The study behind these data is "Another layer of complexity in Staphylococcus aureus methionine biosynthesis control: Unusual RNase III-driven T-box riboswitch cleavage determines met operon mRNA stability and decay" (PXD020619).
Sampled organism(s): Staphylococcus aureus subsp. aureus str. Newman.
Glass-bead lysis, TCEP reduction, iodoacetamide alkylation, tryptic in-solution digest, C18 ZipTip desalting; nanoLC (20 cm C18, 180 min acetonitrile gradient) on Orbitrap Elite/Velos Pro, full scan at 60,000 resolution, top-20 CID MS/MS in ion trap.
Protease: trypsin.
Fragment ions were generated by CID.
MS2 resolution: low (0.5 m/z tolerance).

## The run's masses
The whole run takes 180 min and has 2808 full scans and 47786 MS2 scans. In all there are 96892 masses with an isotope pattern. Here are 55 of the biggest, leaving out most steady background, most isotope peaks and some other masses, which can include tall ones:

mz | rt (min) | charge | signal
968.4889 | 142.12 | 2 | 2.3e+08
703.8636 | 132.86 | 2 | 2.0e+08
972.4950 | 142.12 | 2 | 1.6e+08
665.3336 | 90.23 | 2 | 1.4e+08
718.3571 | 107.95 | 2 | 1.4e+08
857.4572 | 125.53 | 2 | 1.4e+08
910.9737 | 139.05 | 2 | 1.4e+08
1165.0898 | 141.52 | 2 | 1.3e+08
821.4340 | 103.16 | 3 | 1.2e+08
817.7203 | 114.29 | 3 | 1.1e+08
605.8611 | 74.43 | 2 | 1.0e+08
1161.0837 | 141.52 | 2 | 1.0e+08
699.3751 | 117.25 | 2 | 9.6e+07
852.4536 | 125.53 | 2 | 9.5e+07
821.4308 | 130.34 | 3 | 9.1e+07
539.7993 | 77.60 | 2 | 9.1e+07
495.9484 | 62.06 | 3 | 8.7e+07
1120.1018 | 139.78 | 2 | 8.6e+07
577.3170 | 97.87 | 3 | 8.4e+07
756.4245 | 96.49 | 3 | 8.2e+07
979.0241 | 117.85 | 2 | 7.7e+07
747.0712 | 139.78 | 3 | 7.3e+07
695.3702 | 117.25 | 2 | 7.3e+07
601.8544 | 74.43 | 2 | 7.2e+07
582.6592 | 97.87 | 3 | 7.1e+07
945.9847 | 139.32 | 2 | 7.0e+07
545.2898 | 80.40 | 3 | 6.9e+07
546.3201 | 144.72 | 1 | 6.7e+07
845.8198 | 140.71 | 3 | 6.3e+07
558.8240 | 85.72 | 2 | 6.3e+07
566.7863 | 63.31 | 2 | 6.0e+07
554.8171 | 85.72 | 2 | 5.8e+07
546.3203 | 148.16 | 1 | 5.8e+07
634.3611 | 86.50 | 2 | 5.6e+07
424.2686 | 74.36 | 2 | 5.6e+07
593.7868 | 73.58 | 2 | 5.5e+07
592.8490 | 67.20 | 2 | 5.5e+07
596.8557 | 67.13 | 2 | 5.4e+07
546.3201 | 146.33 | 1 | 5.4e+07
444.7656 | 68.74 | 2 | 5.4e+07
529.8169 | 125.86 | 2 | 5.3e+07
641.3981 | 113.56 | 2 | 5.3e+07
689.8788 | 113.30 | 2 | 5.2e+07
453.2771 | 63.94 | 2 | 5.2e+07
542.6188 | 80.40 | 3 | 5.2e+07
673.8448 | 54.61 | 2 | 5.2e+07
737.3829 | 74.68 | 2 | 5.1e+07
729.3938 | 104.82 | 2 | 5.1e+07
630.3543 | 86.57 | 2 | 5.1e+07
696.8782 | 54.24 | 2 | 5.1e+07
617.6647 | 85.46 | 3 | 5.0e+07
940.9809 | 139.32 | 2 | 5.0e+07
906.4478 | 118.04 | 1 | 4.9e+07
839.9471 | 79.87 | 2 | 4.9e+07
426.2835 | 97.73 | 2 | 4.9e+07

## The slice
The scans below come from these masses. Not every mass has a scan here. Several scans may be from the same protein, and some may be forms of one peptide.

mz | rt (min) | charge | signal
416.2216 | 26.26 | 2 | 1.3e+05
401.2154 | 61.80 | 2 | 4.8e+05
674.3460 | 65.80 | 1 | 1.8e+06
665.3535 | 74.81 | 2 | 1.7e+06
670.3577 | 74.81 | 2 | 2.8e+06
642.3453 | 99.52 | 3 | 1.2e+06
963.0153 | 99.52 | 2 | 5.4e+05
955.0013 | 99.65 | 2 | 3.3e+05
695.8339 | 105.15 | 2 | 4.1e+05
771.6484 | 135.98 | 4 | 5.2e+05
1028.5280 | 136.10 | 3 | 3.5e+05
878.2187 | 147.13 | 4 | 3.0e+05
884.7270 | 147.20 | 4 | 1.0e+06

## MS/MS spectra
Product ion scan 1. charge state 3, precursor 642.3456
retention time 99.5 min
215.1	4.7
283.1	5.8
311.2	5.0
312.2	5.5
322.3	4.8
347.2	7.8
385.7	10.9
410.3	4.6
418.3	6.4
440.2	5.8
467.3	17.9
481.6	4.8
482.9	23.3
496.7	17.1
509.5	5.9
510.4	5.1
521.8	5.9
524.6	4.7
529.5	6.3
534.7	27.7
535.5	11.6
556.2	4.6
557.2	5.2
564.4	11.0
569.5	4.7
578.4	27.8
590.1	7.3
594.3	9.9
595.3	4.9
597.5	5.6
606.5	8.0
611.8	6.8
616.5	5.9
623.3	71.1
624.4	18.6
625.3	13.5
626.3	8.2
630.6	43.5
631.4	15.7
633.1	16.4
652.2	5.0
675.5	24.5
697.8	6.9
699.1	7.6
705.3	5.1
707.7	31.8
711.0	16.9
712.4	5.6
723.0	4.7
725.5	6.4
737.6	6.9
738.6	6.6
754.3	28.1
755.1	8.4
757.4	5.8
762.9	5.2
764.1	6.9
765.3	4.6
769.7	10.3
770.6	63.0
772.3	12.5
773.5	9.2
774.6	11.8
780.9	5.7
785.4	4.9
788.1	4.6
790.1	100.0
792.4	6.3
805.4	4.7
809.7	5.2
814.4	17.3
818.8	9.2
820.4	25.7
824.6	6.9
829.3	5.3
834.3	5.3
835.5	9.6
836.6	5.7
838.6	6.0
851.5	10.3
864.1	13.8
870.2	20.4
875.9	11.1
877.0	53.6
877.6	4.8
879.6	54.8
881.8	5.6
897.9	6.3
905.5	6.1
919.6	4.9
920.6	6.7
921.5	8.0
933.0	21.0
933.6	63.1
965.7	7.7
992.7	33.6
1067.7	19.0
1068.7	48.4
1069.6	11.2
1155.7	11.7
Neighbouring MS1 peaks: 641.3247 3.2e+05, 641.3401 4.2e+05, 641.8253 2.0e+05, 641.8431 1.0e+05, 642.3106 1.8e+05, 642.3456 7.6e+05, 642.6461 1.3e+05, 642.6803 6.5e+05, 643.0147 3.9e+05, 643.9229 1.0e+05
Potential peptides:
1. TALLK(+8.01)DNDIYFPEELK(+8.01) [99%]
Source protein: Glycosyl transferase group 2 family protein (NWMN_0192, A0A0H3KA99)
Marked peaks:
578.4	b(10)++
623.3	y(5)
624.4	y(5) isotope
755.1	y(12)-H2O++
764.1	y(12)++
770.6	y(6)
820.4	y(13)++ or b(14)-H2O++
877.0	y(14)++
879.6	b(8)
933.6	y(7)
992.7	b(9)
1155.7	b(10)

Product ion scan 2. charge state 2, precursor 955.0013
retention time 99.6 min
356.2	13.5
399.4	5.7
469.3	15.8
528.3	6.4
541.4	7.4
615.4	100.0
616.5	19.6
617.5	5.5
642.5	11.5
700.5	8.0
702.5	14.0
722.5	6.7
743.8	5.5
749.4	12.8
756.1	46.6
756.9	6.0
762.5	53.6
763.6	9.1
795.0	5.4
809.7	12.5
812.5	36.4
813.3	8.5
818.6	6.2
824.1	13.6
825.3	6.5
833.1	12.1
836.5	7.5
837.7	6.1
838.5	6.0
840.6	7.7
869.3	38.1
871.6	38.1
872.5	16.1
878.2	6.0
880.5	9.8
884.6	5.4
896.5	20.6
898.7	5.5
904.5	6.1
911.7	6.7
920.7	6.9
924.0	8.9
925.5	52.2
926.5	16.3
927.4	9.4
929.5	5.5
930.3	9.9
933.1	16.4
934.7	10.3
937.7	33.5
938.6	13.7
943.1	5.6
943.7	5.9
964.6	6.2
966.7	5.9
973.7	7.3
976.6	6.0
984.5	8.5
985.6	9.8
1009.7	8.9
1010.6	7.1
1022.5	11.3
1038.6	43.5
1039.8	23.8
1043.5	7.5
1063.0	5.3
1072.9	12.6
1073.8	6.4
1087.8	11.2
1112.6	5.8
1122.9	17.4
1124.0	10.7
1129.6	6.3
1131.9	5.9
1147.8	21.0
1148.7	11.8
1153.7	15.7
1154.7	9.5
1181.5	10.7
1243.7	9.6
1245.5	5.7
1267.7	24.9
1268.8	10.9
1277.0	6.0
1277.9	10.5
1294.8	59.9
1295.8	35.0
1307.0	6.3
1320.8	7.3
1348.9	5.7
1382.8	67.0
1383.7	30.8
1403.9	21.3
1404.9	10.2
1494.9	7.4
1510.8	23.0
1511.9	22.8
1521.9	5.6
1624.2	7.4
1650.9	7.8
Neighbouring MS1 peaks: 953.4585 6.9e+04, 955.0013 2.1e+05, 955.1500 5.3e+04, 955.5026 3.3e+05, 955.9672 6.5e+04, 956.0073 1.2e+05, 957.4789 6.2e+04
Potential peptides:
1. TALLKDNDIYFPEELK [99%]
Source protein: Glycosyl transferase group 2 family protein (NWMN_0192, A0A0H3KA99)
Marked peaks:
399.4	b(4)
615.4	y(5)
616.5	y(5) isotope
642.5	b(6)
756.1	y(12)++
762.5	y(6)
763.6	y(6) isotope
812.5	y(13)++
869.3	y(14)++
871.6	b(8)
872.5	b(8) isotope
904.5	y(15)++
925.5	y(7)
926.5	y(7) isotope
966.7	b(9)-H2O
1038.6	y(8)
1039.8	y(8) isotope
1129.6	b(10)-H2O
1147.8	b(10)
1148.7	b(10) isotope
1153.7	y(9)
1154.7	y(9) isotope
1267.7	y(10)
1268.8	y(10) isotope
1294.8	b(11)
1295.8	b(11) isotope
1382.8	y(11)
1383.7	y(11) isotope
1510.8	y(12)
1511.9	y(12) isotope

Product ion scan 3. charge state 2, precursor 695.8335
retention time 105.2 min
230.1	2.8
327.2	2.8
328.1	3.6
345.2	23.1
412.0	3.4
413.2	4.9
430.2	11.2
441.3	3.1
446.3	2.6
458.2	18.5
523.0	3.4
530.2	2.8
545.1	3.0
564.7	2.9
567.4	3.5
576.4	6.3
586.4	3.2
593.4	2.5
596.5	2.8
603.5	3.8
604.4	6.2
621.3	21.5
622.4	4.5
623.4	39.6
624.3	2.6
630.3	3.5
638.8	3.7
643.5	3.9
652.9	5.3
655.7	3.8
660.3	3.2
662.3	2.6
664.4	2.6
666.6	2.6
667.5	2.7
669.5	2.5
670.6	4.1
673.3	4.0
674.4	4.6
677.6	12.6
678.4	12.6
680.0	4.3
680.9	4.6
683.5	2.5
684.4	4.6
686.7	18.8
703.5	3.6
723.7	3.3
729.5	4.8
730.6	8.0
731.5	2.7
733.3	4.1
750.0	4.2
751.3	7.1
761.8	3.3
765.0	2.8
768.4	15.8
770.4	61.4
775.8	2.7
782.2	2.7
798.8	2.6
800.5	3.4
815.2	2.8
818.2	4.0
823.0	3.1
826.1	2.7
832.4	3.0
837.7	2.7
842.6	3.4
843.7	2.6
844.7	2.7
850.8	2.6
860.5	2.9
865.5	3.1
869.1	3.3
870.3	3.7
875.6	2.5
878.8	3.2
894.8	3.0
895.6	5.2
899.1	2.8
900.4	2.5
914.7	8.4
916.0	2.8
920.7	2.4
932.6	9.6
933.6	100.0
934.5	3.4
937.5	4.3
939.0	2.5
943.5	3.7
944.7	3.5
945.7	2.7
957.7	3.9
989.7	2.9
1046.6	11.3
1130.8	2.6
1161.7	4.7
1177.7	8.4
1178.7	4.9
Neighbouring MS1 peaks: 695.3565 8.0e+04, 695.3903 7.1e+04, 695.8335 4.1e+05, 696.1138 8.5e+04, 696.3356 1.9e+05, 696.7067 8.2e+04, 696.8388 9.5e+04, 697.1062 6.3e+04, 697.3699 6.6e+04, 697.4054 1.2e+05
Relative to scan 1, this peptide measures about 534.36 Da lighter. The peaks in common include scan 1's y(5), y(6) and y(7). Shifted by that mass: scan 1's b(8) to 345.2 (b(3) here), b(9) to 458.2 (b(4) here), b(10) to 621.3 (b(5) here).
Potential peptides:
1. DNDIYFPEELK(+8.01) [99%]
Source protein: Glycosyl transferase group 2 family protein (NWMN_0192, A0A0H3KA99)
Marked peaks:
230.1	b(2)
327.2	b(3)-H2O
328.1	b(3)-NH3
345.2	b(3)
430.2	a(4)
441.3	b(4)-NH3
458.2	b(4)
604.4	b(5)-NH3
621.3	b(5)
622.4	b(5) isotope
623.4	y(5)
624.3	y(5) isotope
686.7	precursor-H2O++
751.3	b(6)-NH3
768.4	b(6)
770.4	y(6)
865.5	b(7)
933.6	y(7)
934.5	y(7) isotope
1046.6	y(8)
1161.7	y(9)

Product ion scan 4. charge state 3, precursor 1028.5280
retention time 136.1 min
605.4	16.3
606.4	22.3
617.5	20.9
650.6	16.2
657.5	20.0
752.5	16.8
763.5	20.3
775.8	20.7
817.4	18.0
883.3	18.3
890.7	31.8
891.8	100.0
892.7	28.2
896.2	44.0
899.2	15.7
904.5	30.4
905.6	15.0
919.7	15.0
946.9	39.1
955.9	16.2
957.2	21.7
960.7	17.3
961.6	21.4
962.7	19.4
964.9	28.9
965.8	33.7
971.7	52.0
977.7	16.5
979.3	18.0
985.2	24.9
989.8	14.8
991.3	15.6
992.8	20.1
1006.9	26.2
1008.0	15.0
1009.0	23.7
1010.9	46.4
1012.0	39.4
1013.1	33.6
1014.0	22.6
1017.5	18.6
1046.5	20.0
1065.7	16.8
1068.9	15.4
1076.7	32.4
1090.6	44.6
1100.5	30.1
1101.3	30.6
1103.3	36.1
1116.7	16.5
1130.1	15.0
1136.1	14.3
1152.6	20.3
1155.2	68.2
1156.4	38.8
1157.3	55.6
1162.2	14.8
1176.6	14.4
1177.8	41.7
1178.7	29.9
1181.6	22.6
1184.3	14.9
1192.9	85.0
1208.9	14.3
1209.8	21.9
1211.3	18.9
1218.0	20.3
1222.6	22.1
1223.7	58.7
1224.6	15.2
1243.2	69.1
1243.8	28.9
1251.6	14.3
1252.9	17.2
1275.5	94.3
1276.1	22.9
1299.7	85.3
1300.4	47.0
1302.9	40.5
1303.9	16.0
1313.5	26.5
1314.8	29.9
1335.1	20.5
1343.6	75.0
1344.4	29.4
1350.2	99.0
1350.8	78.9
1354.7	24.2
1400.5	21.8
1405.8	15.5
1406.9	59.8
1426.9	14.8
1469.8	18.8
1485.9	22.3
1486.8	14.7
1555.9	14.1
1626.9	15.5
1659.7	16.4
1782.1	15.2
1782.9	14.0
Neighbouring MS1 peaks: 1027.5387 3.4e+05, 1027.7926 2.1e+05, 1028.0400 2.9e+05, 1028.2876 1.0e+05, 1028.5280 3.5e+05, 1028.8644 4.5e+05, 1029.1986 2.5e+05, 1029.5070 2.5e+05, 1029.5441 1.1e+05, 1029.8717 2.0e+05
Compared with scan 1, this peptide measures about 1158.55 Da heavier. Recurring here: scan 1's b(9). Shifted by that mass, divided by the ion's charge: that scan's y(5) to 1782.1 (y(15) here), y(12)++ to 1343.6 (y(22)++ here).
Potential peptides:
1. TALLK(+8.01)DNDIYFPEELK(+8.01)SAEDQLFTMK(+8.01) [99%]
Source protein: Glycosyl transferase group 2 family protein (NWMN_0192, A0A0H3KA99)
Marked peaks:
650.6	b(6)
657.5	y(11)++
890.7	y(7)
891.8	y(15)++
896.2	y(22)+++
992.8	b(9)
1046.5	y(17)++
1090.6	y(9)
1103.3	y(18)++
1155.2	b(20)++
1177.8	y(10)
1178.7	y(10) isotope
1218.0	y(20)++
1275.5	y(21)++
1276.1	b(22)++
1302.9	b(11)
1303.9	b(11) isotope
1343.6	y(22)++
1426.9	y(12)
1555.9	y(13)
1782.1	y(15)
1782.9	y(15) isotope

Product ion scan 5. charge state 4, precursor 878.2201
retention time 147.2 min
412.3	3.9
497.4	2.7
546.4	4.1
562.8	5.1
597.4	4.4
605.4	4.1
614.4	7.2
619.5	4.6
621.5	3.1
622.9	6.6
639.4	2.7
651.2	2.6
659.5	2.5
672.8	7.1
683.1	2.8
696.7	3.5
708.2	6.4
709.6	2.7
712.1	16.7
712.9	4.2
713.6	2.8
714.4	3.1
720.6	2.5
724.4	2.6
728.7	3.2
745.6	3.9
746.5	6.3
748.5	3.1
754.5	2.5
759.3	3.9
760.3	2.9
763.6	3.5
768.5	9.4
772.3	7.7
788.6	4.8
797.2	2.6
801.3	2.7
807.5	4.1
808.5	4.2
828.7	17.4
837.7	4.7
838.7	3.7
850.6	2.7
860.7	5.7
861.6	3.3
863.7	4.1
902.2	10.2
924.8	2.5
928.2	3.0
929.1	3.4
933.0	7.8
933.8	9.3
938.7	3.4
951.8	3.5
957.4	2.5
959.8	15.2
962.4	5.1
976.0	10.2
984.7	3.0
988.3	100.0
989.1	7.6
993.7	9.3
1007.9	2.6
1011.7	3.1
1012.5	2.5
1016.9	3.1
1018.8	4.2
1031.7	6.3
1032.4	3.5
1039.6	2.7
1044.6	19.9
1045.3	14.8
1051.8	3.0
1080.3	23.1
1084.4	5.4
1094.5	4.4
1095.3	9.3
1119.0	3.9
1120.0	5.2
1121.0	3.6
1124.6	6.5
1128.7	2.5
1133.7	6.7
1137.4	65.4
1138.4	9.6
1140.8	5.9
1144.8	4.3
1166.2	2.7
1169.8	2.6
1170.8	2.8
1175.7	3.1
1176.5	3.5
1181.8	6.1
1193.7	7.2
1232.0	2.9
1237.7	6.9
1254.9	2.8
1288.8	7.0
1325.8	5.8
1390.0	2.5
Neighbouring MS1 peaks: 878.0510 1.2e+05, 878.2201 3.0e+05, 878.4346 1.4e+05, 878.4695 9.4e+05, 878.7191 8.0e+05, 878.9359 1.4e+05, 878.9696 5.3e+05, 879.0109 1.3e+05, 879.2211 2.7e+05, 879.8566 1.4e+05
Potential peptides:
1. VKLEDQPQWINALGDFIQAVPERVDALVMSK [70%]
2. VKLEDQPQWLNALGDFIQAVPERVDALVMSK [30%]
The I/L forms fit the peaks equally well.
Source protein: Glycosyl transferase group 2 family protein (NWMN_0192, A0A0H3KA99)
Marked peaks (top candidate):
712.1	b(12)++
768.5	b(13)++
828.7	y(15)++
902.2	y(16)++
959.8	y(17)++
988.3	y(18)++
1044.6	y(19)++
1080.3	y(20)++
1095.3	y(29)+++
1137.4	y(21)++

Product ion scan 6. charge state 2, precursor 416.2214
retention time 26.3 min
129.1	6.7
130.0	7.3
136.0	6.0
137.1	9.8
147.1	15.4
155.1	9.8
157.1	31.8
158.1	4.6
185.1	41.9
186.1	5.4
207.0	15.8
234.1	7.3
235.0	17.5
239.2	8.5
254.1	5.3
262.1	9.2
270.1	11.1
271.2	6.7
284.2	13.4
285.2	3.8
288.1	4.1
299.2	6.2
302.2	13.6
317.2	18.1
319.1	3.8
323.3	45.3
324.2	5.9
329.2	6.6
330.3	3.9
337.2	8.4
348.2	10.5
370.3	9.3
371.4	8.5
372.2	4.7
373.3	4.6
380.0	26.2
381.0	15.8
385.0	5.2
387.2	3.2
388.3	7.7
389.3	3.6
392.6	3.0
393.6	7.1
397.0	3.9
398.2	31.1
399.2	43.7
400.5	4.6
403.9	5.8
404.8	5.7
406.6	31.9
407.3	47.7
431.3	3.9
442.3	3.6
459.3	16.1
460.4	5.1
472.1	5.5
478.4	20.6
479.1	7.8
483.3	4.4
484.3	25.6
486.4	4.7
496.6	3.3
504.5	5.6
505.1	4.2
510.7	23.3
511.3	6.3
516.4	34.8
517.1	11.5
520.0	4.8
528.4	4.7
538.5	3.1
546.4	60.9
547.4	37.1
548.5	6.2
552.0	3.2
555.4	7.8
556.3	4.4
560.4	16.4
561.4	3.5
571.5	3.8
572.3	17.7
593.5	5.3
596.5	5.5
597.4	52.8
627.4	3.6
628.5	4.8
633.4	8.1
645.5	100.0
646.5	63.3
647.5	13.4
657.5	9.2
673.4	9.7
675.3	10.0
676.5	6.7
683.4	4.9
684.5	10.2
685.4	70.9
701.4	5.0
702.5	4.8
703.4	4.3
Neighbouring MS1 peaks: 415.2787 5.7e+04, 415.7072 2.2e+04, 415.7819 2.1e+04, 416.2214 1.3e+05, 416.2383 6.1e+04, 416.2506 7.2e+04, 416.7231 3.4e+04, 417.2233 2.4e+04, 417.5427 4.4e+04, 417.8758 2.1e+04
Potential peptides:
1. AYLNANR(+10.01) [99%]
Source protein: Glycosyl transferase group 2 family protein (NWMN_0192, A0A0H3KA99)
Marked peaks:
136.0	imm Y
185.1	y(1)
207.0	a(2)
235.0	b(2)
299.2	y(2)
348.2	b(3)
370.3	y(3)
407.3	precursor-H2O++
484.3	y(4)
597.4	y(5)

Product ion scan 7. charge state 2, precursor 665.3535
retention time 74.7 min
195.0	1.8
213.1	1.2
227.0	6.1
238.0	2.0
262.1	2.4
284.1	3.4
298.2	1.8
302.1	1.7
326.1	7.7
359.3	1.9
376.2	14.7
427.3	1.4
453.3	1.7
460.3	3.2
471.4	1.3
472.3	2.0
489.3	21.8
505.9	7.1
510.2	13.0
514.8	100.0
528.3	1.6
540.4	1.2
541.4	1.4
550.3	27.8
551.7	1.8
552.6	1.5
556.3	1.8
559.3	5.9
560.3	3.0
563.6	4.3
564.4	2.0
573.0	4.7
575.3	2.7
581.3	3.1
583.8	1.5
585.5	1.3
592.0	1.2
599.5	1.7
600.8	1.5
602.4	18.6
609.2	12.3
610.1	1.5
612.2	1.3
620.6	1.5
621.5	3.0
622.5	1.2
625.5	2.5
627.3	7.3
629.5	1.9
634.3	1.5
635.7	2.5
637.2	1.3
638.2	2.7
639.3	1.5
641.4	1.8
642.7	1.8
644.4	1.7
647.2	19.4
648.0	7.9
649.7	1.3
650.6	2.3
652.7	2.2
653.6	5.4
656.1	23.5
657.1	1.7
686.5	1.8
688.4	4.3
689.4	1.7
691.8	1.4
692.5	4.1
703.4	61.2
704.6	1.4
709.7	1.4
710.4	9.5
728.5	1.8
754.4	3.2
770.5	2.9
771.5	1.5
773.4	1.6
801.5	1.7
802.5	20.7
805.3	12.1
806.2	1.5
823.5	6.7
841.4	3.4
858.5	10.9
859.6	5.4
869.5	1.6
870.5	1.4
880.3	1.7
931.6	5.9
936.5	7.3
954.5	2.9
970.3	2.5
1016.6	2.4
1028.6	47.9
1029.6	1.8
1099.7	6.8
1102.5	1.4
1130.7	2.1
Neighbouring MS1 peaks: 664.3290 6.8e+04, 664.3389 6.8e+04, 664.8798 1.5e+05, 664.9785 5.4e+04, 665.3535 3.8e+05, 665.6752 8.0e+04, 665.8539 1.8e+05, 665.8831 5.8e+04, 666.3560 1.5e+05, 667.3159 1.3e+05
Potential peptides:
1. ETAPEVTLLNSR [99%]
Source protein: Glycosyl transferase group 2 family protein (NWMN_0192, A0A0H3KA99)
Marked peaks:
262.1	y(2)
284.1	b(3)-H2O
376.2	y(3)
489.3	y(4)
510.2	b(5)-H2O
514.8	y(9)++
550.3	y(10)++
602.4	y(5)
609.2	b(6)-H2O
610.1	b(6)-H2O isotope
627.3	b(6)
656.1	precursor-H2O++
703.4	y(6)
704.6	y(6) isotope
710.4	b(7)-H2O
802.5	y(7)
823.5	b(8)-H2O
841.4	b(8)
931.6	y(8)
936.5	b(9)-H2O
954.5	b(9)
1028.6	y(9)
1029.6	y(9) isotope
1099.7	y(10)

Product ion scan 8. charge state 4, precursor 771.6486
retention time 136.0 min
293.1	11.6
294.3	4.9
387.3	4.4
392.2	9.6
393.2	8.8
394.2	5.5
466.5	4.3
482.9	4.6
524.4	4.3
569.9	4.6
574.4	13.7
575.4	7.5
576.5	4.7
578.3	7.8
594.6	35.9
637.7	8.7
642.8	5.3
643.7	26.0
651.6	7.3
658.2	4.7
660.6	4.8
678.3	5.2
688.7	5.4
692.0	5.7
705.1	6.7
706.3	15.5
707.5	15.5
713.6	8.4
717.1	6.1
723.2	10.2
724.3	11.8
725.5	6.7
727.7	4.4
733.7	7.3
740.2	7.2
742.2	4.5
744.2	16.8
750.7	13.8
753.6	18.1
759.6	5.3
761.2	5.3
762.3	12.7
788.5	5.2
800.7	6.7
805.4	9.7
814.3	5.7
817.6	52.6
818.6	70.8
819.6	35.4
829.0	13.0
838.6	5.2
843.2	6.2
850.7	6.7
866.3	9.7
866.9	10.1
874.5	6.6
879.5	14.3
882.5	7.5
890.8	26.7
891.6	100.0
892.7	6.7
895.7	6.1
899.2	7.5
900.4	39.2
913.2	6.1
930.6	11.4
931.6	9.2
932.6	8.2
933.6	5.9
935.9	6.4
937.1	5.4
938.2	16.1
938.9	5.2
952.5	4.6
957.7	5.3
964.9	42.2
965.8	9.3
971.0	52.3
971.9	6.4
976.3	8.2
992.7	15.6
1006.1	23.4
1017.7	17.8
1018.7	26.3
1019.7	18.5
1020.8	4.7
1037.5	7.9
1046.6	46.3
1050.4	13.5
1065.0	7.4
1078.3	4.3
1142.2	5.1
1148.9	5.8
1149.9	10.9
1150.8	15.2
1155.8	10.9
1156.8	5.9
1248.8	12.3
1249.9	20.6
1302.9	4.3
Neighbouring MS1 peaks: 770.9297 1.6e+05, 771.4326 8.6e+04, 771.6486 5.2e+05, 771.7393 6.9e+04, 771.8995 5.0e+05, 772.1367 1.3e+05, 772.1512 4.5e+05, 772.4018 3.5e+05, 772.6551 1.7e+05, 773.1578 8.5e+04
Same neutral mass as scan 4, in a different charge state and at about the same time. The peaks in common include that scan's b(9), b(11), y(15)++ and y(17)++.
Potential peptides:
1. TALLK(+8.01)DNDIYFPEELK(+8.01)SAEDQLFTMK(+8.01) [99%]
Source protein: Glycosyl transferase group 2 family protein (NWMN_0192, A0A0H3KA99)
Marked peaks:
387.3	y(3)
843.2	y(14)++
879.5	b(8)
891.6	y(15)++
964.9	y(16)++
992.7	b(9)
1046.6	y(17)++
1155.8	b(10)
1156.8	b(10) isotope
1302.9	b(11)

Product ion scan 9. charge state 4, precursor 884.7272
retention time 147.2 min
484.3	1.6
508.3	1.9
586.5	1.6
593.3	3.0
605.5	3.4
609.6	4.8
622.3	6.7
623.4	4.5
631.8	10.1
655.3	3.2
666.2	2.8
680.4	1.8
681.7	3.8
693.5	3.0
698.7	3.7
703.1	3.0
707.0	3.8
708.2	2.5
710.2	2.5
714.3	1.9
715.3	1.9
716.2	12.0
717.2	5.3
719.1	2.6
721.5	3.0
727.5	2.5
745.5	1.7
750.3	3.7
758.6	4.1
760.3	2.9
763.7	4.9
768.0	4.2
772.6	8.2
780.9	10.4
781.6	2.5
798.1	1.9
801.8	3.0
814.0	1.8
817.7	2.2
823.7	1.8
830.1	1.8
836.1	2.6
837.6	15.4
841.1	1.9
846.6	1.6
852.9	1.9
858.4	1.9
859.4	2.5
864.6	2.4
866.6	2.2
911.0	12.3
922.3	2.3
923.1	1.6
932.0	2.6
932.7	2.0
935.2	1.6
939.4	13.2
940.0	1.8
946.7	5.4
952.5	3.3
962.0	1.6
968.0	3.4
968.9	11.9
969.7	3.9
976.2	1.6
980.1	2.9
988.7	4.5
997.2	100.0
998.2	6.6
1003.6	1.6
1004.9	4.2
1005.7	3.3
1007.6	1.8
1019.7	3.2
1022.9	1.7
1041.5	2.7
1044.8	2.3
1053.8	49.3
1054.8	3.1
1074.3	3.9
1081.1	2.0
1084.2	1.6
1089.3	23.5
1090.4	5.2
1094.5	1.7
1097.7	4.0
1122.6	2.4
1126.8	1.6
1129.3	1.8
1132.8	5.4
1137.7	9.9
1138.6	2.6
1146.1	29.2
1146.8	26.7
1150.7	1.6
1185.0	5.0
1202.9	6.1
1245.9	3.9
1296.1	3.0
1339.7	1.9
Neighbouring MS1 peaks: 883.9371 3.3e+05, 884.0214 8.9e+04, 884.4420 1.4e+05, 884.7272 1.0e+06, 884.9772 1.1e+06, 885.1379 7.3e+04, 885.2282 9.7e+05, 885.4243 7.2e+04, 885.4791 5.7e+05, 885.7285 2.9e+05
Potential peptides:
1. VK(+8.01)LEDQPQWINALGDFIQAVPER(+10.01)VDALVMSK(+8.01) [50%]
2. VK(+8.01)LEDQPQWLNALGDFIQAVPER(+10.01)VDALVMSK(+8.01) [50%]
The I/L forms fit the peaks equally well.
Source protein: Glycosyl transferase group 2 family protein (NWMN_0192, A0A0H3KA99)
Marked peaks (top candidate):
593.3	b(5)
631.8	y(11)++
716.2	b(12)++
721.5	b(6)
772.6	b(13)++
780.9	y(14)++
837.6	y(15)++
911.0	y(16)++
939.4	y(25)+++
968.9	y(17)++
997.2	y(18)++
1053.8	y(19)++
1089.3	y(20)++
1146.1	y(21)++

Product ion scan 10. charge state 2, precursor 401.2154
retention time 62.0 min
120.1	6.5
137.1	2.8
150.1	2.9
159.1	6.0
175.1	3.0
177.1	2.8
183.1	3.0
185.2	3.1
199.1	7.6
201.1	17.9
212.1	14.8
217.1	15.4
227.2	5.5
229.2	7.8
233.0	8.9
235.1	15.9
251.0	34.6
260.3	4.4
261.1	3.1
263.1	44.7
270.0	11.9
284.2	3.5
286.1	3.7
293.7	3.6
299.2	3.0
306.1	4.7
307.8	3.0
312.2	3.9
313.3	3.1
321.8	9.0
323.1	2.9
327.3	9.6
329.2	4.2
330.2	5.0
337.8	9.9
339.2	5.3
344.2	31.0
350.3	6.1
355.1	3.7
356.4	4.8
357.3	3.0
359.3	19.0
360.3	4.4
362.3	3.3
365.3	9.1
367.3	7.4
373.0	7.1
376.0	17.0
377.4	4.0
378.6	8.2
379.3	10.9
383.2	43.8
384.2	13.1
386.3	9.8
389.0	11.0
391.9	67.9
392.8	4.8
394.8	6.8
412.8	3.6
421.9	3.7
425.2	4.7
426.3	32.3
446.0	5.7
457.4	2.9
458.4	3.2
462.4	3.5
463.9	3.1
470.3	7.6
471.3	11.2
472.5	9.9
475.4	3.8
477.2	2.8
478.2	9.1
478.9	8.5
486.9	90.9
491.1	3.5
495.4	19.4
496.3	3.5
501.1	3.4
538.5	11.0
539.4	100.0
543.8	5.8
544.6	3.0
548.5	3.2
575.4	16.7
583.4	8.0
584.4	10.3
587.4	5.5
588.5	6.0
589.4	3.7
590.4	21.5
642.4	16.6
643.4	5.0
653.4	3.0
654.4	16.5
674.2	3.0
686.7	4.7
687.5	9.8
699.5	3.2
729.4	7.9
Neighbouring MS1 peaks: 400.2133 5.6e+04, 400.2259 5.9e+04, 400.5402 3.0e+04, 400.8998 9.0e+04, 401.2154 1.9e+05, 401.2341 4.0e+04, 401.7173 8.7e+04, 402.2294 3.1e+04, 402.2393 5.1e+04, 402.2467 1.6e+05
Potential peptides:
1. FDIVDGK(+8.01) [95%]
Source protein: Glycosyl transferase group 2 family protein (NWMN_0192, A0A0H3KA99)
Marked peaks:
212.1	y(2)
235.1	a(2)
263.1	b(2)
327.3	y(3)
376.0	b(3)
391.9	precursor-H2O++
426.3	y(4)
539.4	y(5)
590.4	b(5)
654.4	y(6)

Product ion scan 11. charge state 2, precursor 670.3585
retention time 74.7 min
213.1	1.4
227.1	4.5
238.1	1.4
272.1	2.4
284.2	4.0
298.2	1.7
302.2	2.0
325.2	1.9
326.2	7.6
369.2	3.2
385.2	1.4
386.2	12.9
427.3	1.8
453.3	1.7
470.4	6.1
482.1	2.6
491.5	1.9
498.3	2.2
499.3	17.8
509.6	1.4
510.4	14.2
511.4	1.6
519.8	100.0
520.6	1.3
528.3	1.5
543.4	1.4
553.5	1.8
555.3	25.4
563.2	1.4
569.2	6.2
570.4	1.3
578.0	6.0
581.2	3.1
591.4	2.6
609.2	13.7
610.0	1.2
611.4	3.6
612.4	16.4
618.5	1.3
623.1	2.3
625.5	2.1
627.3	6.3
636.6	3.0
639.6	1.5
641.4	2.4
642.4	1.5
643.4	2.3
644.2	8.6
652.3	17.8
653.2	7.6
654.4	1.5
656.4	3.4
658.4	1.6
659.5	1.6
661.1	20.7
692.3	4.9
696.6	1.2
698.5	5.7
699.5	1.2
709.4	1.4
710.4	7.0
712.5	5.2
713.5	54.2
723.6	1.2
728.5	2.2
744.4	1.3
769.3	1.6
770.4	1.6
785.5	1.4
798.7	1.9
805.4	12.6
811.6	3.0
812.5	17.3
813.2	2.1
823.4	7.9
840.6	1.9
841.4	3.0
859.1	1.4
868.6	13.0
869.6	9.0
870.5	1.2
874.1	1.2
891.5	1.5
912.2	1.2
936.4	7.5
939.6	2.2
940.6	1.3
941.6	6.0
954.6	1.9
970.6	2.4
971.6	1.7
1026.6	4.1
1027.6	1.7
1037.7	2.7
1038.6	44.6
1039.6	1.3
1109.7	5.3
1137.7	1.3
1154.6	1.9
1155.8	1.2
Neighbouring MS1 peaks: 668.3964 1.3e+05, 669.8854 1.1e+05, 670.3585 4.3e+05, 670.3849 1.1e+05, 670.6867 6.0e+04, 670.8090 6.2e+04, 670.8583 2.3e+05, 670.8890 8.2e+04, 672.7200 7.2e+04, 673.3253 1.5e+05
Against scan 7, this peptide measures about 10.01 Da heavier. The peaks in common include scan 7's b(6) and b(8). Shifted by that mass: scan 7's y(2) to 272.1, y(3) to 386.2, y(4) to 499.3, y(5) to 612.4, y(6) to 713.5.
Potential peptides:
1. ETAPEVTLLNSR(+10.01) [99%]
Source protein: Glycosyl transferase group 2 family protein (NWMN_0192, A0A0H3KA99)
Marked peaks:
272.1	y(2)
284.2	b(3)-H2O
369.2	y(3)-NH3
386.2	y(3)
499.3	y(4)
510.4	b(5)-H2O
511.4	b(5)-H2O isotope
519.8	y(9)++
555.3	y(10)++
609.2	b(6)-H2O
610.0	b(6)-H2O isotope
612.4	y(5)
627.3	b(6)
661.1	precursor-H2O++
710.4	b(7)-H2O
713.5	y(6)
728.5	b(7)
812.5	y(7)
823.4	b(8)-H2O
841.4	b(8)
941.6	y(8)
1038.6	y(9)
1039.6	y(9) isotope
1109.7	y(10)

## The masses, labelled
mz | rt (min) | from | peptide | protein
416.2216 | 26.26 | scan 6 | AYLNANR(+10.01) | Glycosyl transferase group 2 family protein (A0A0H3KA99)
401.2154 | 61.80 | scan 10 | FDIVDGK(+8.01) | Glycosyl transferase group 2 family protein (A0A0H3KA99)
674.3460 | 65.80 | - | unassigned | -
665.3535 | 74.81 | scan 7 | ETAPEVTLLNSR | Glycosyl transferase group 2 family protein (A0A0H3KA99)
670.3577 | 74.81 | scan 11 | ETAPEVTLLNSR(+10.01) | Glycosyl transferase group 2 family protein (A0A0H3KA99)
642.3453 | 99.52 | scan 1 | TALLK(+8.01)DNDIYFPEELK(+8.01) | Glycosyl transferase group 2 family protein (A0A0H3KA99)
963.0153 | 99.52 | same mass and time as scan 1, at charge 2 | TALLK(+8.01)DNDIYFPEELK(+8.01) | Glycosyl transferase group 2 family protein (A0A0H3KA99)
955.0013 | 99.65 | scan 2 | TALLKDNDIYFPEELK | Glycosyl transferase group 2 family protein (A0A0H3KA99)
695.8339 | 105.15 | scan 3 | DNDIYFPEELK(+8.01) | Glycosyl transferase group 2 family protein (A0A0H3KA99)
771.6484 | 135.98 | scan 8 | TALLK(+8.01)DNDIYFPEELK(+8.01)SAEDQLFTMK(+8.01) | Glycosyl transferase group 2 family protein (A0A0H3KA99)
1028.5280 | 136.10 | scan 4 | TALLK(+8.01)DNDIYFPEELK(+8.01)SAEDQLFTMK(+8.01) | Glycosyl transferase group 2 family protein (A0A0H3KA99)
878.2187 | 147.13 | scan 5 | VKLEDQPQWINALGDFIQAVPERVDALVMSK (I or L uncertain) | Glycosyl transferase group 2 family protein (A0A0H3KA99)
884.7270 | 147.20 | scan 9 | VK(+8.01)LEDQPQWINALGDFIQAVPER(+10.01)VDALVMSK(+8.01) (I or L uncertain) | Glycosyl transferase group 2 family protein (A0A0H3KA99)

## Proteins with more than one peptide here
- Scans 1, 2, 3, 4, 5, 6, 7, 8, 9, 10 and 11: 7 peptides of Glycosyl transferase group 2 family protein (NWMN_0192, A0A0H3KA99). These scans cover residues 135-146, 159-191, 266-296 and 327-333 of its 573 residues.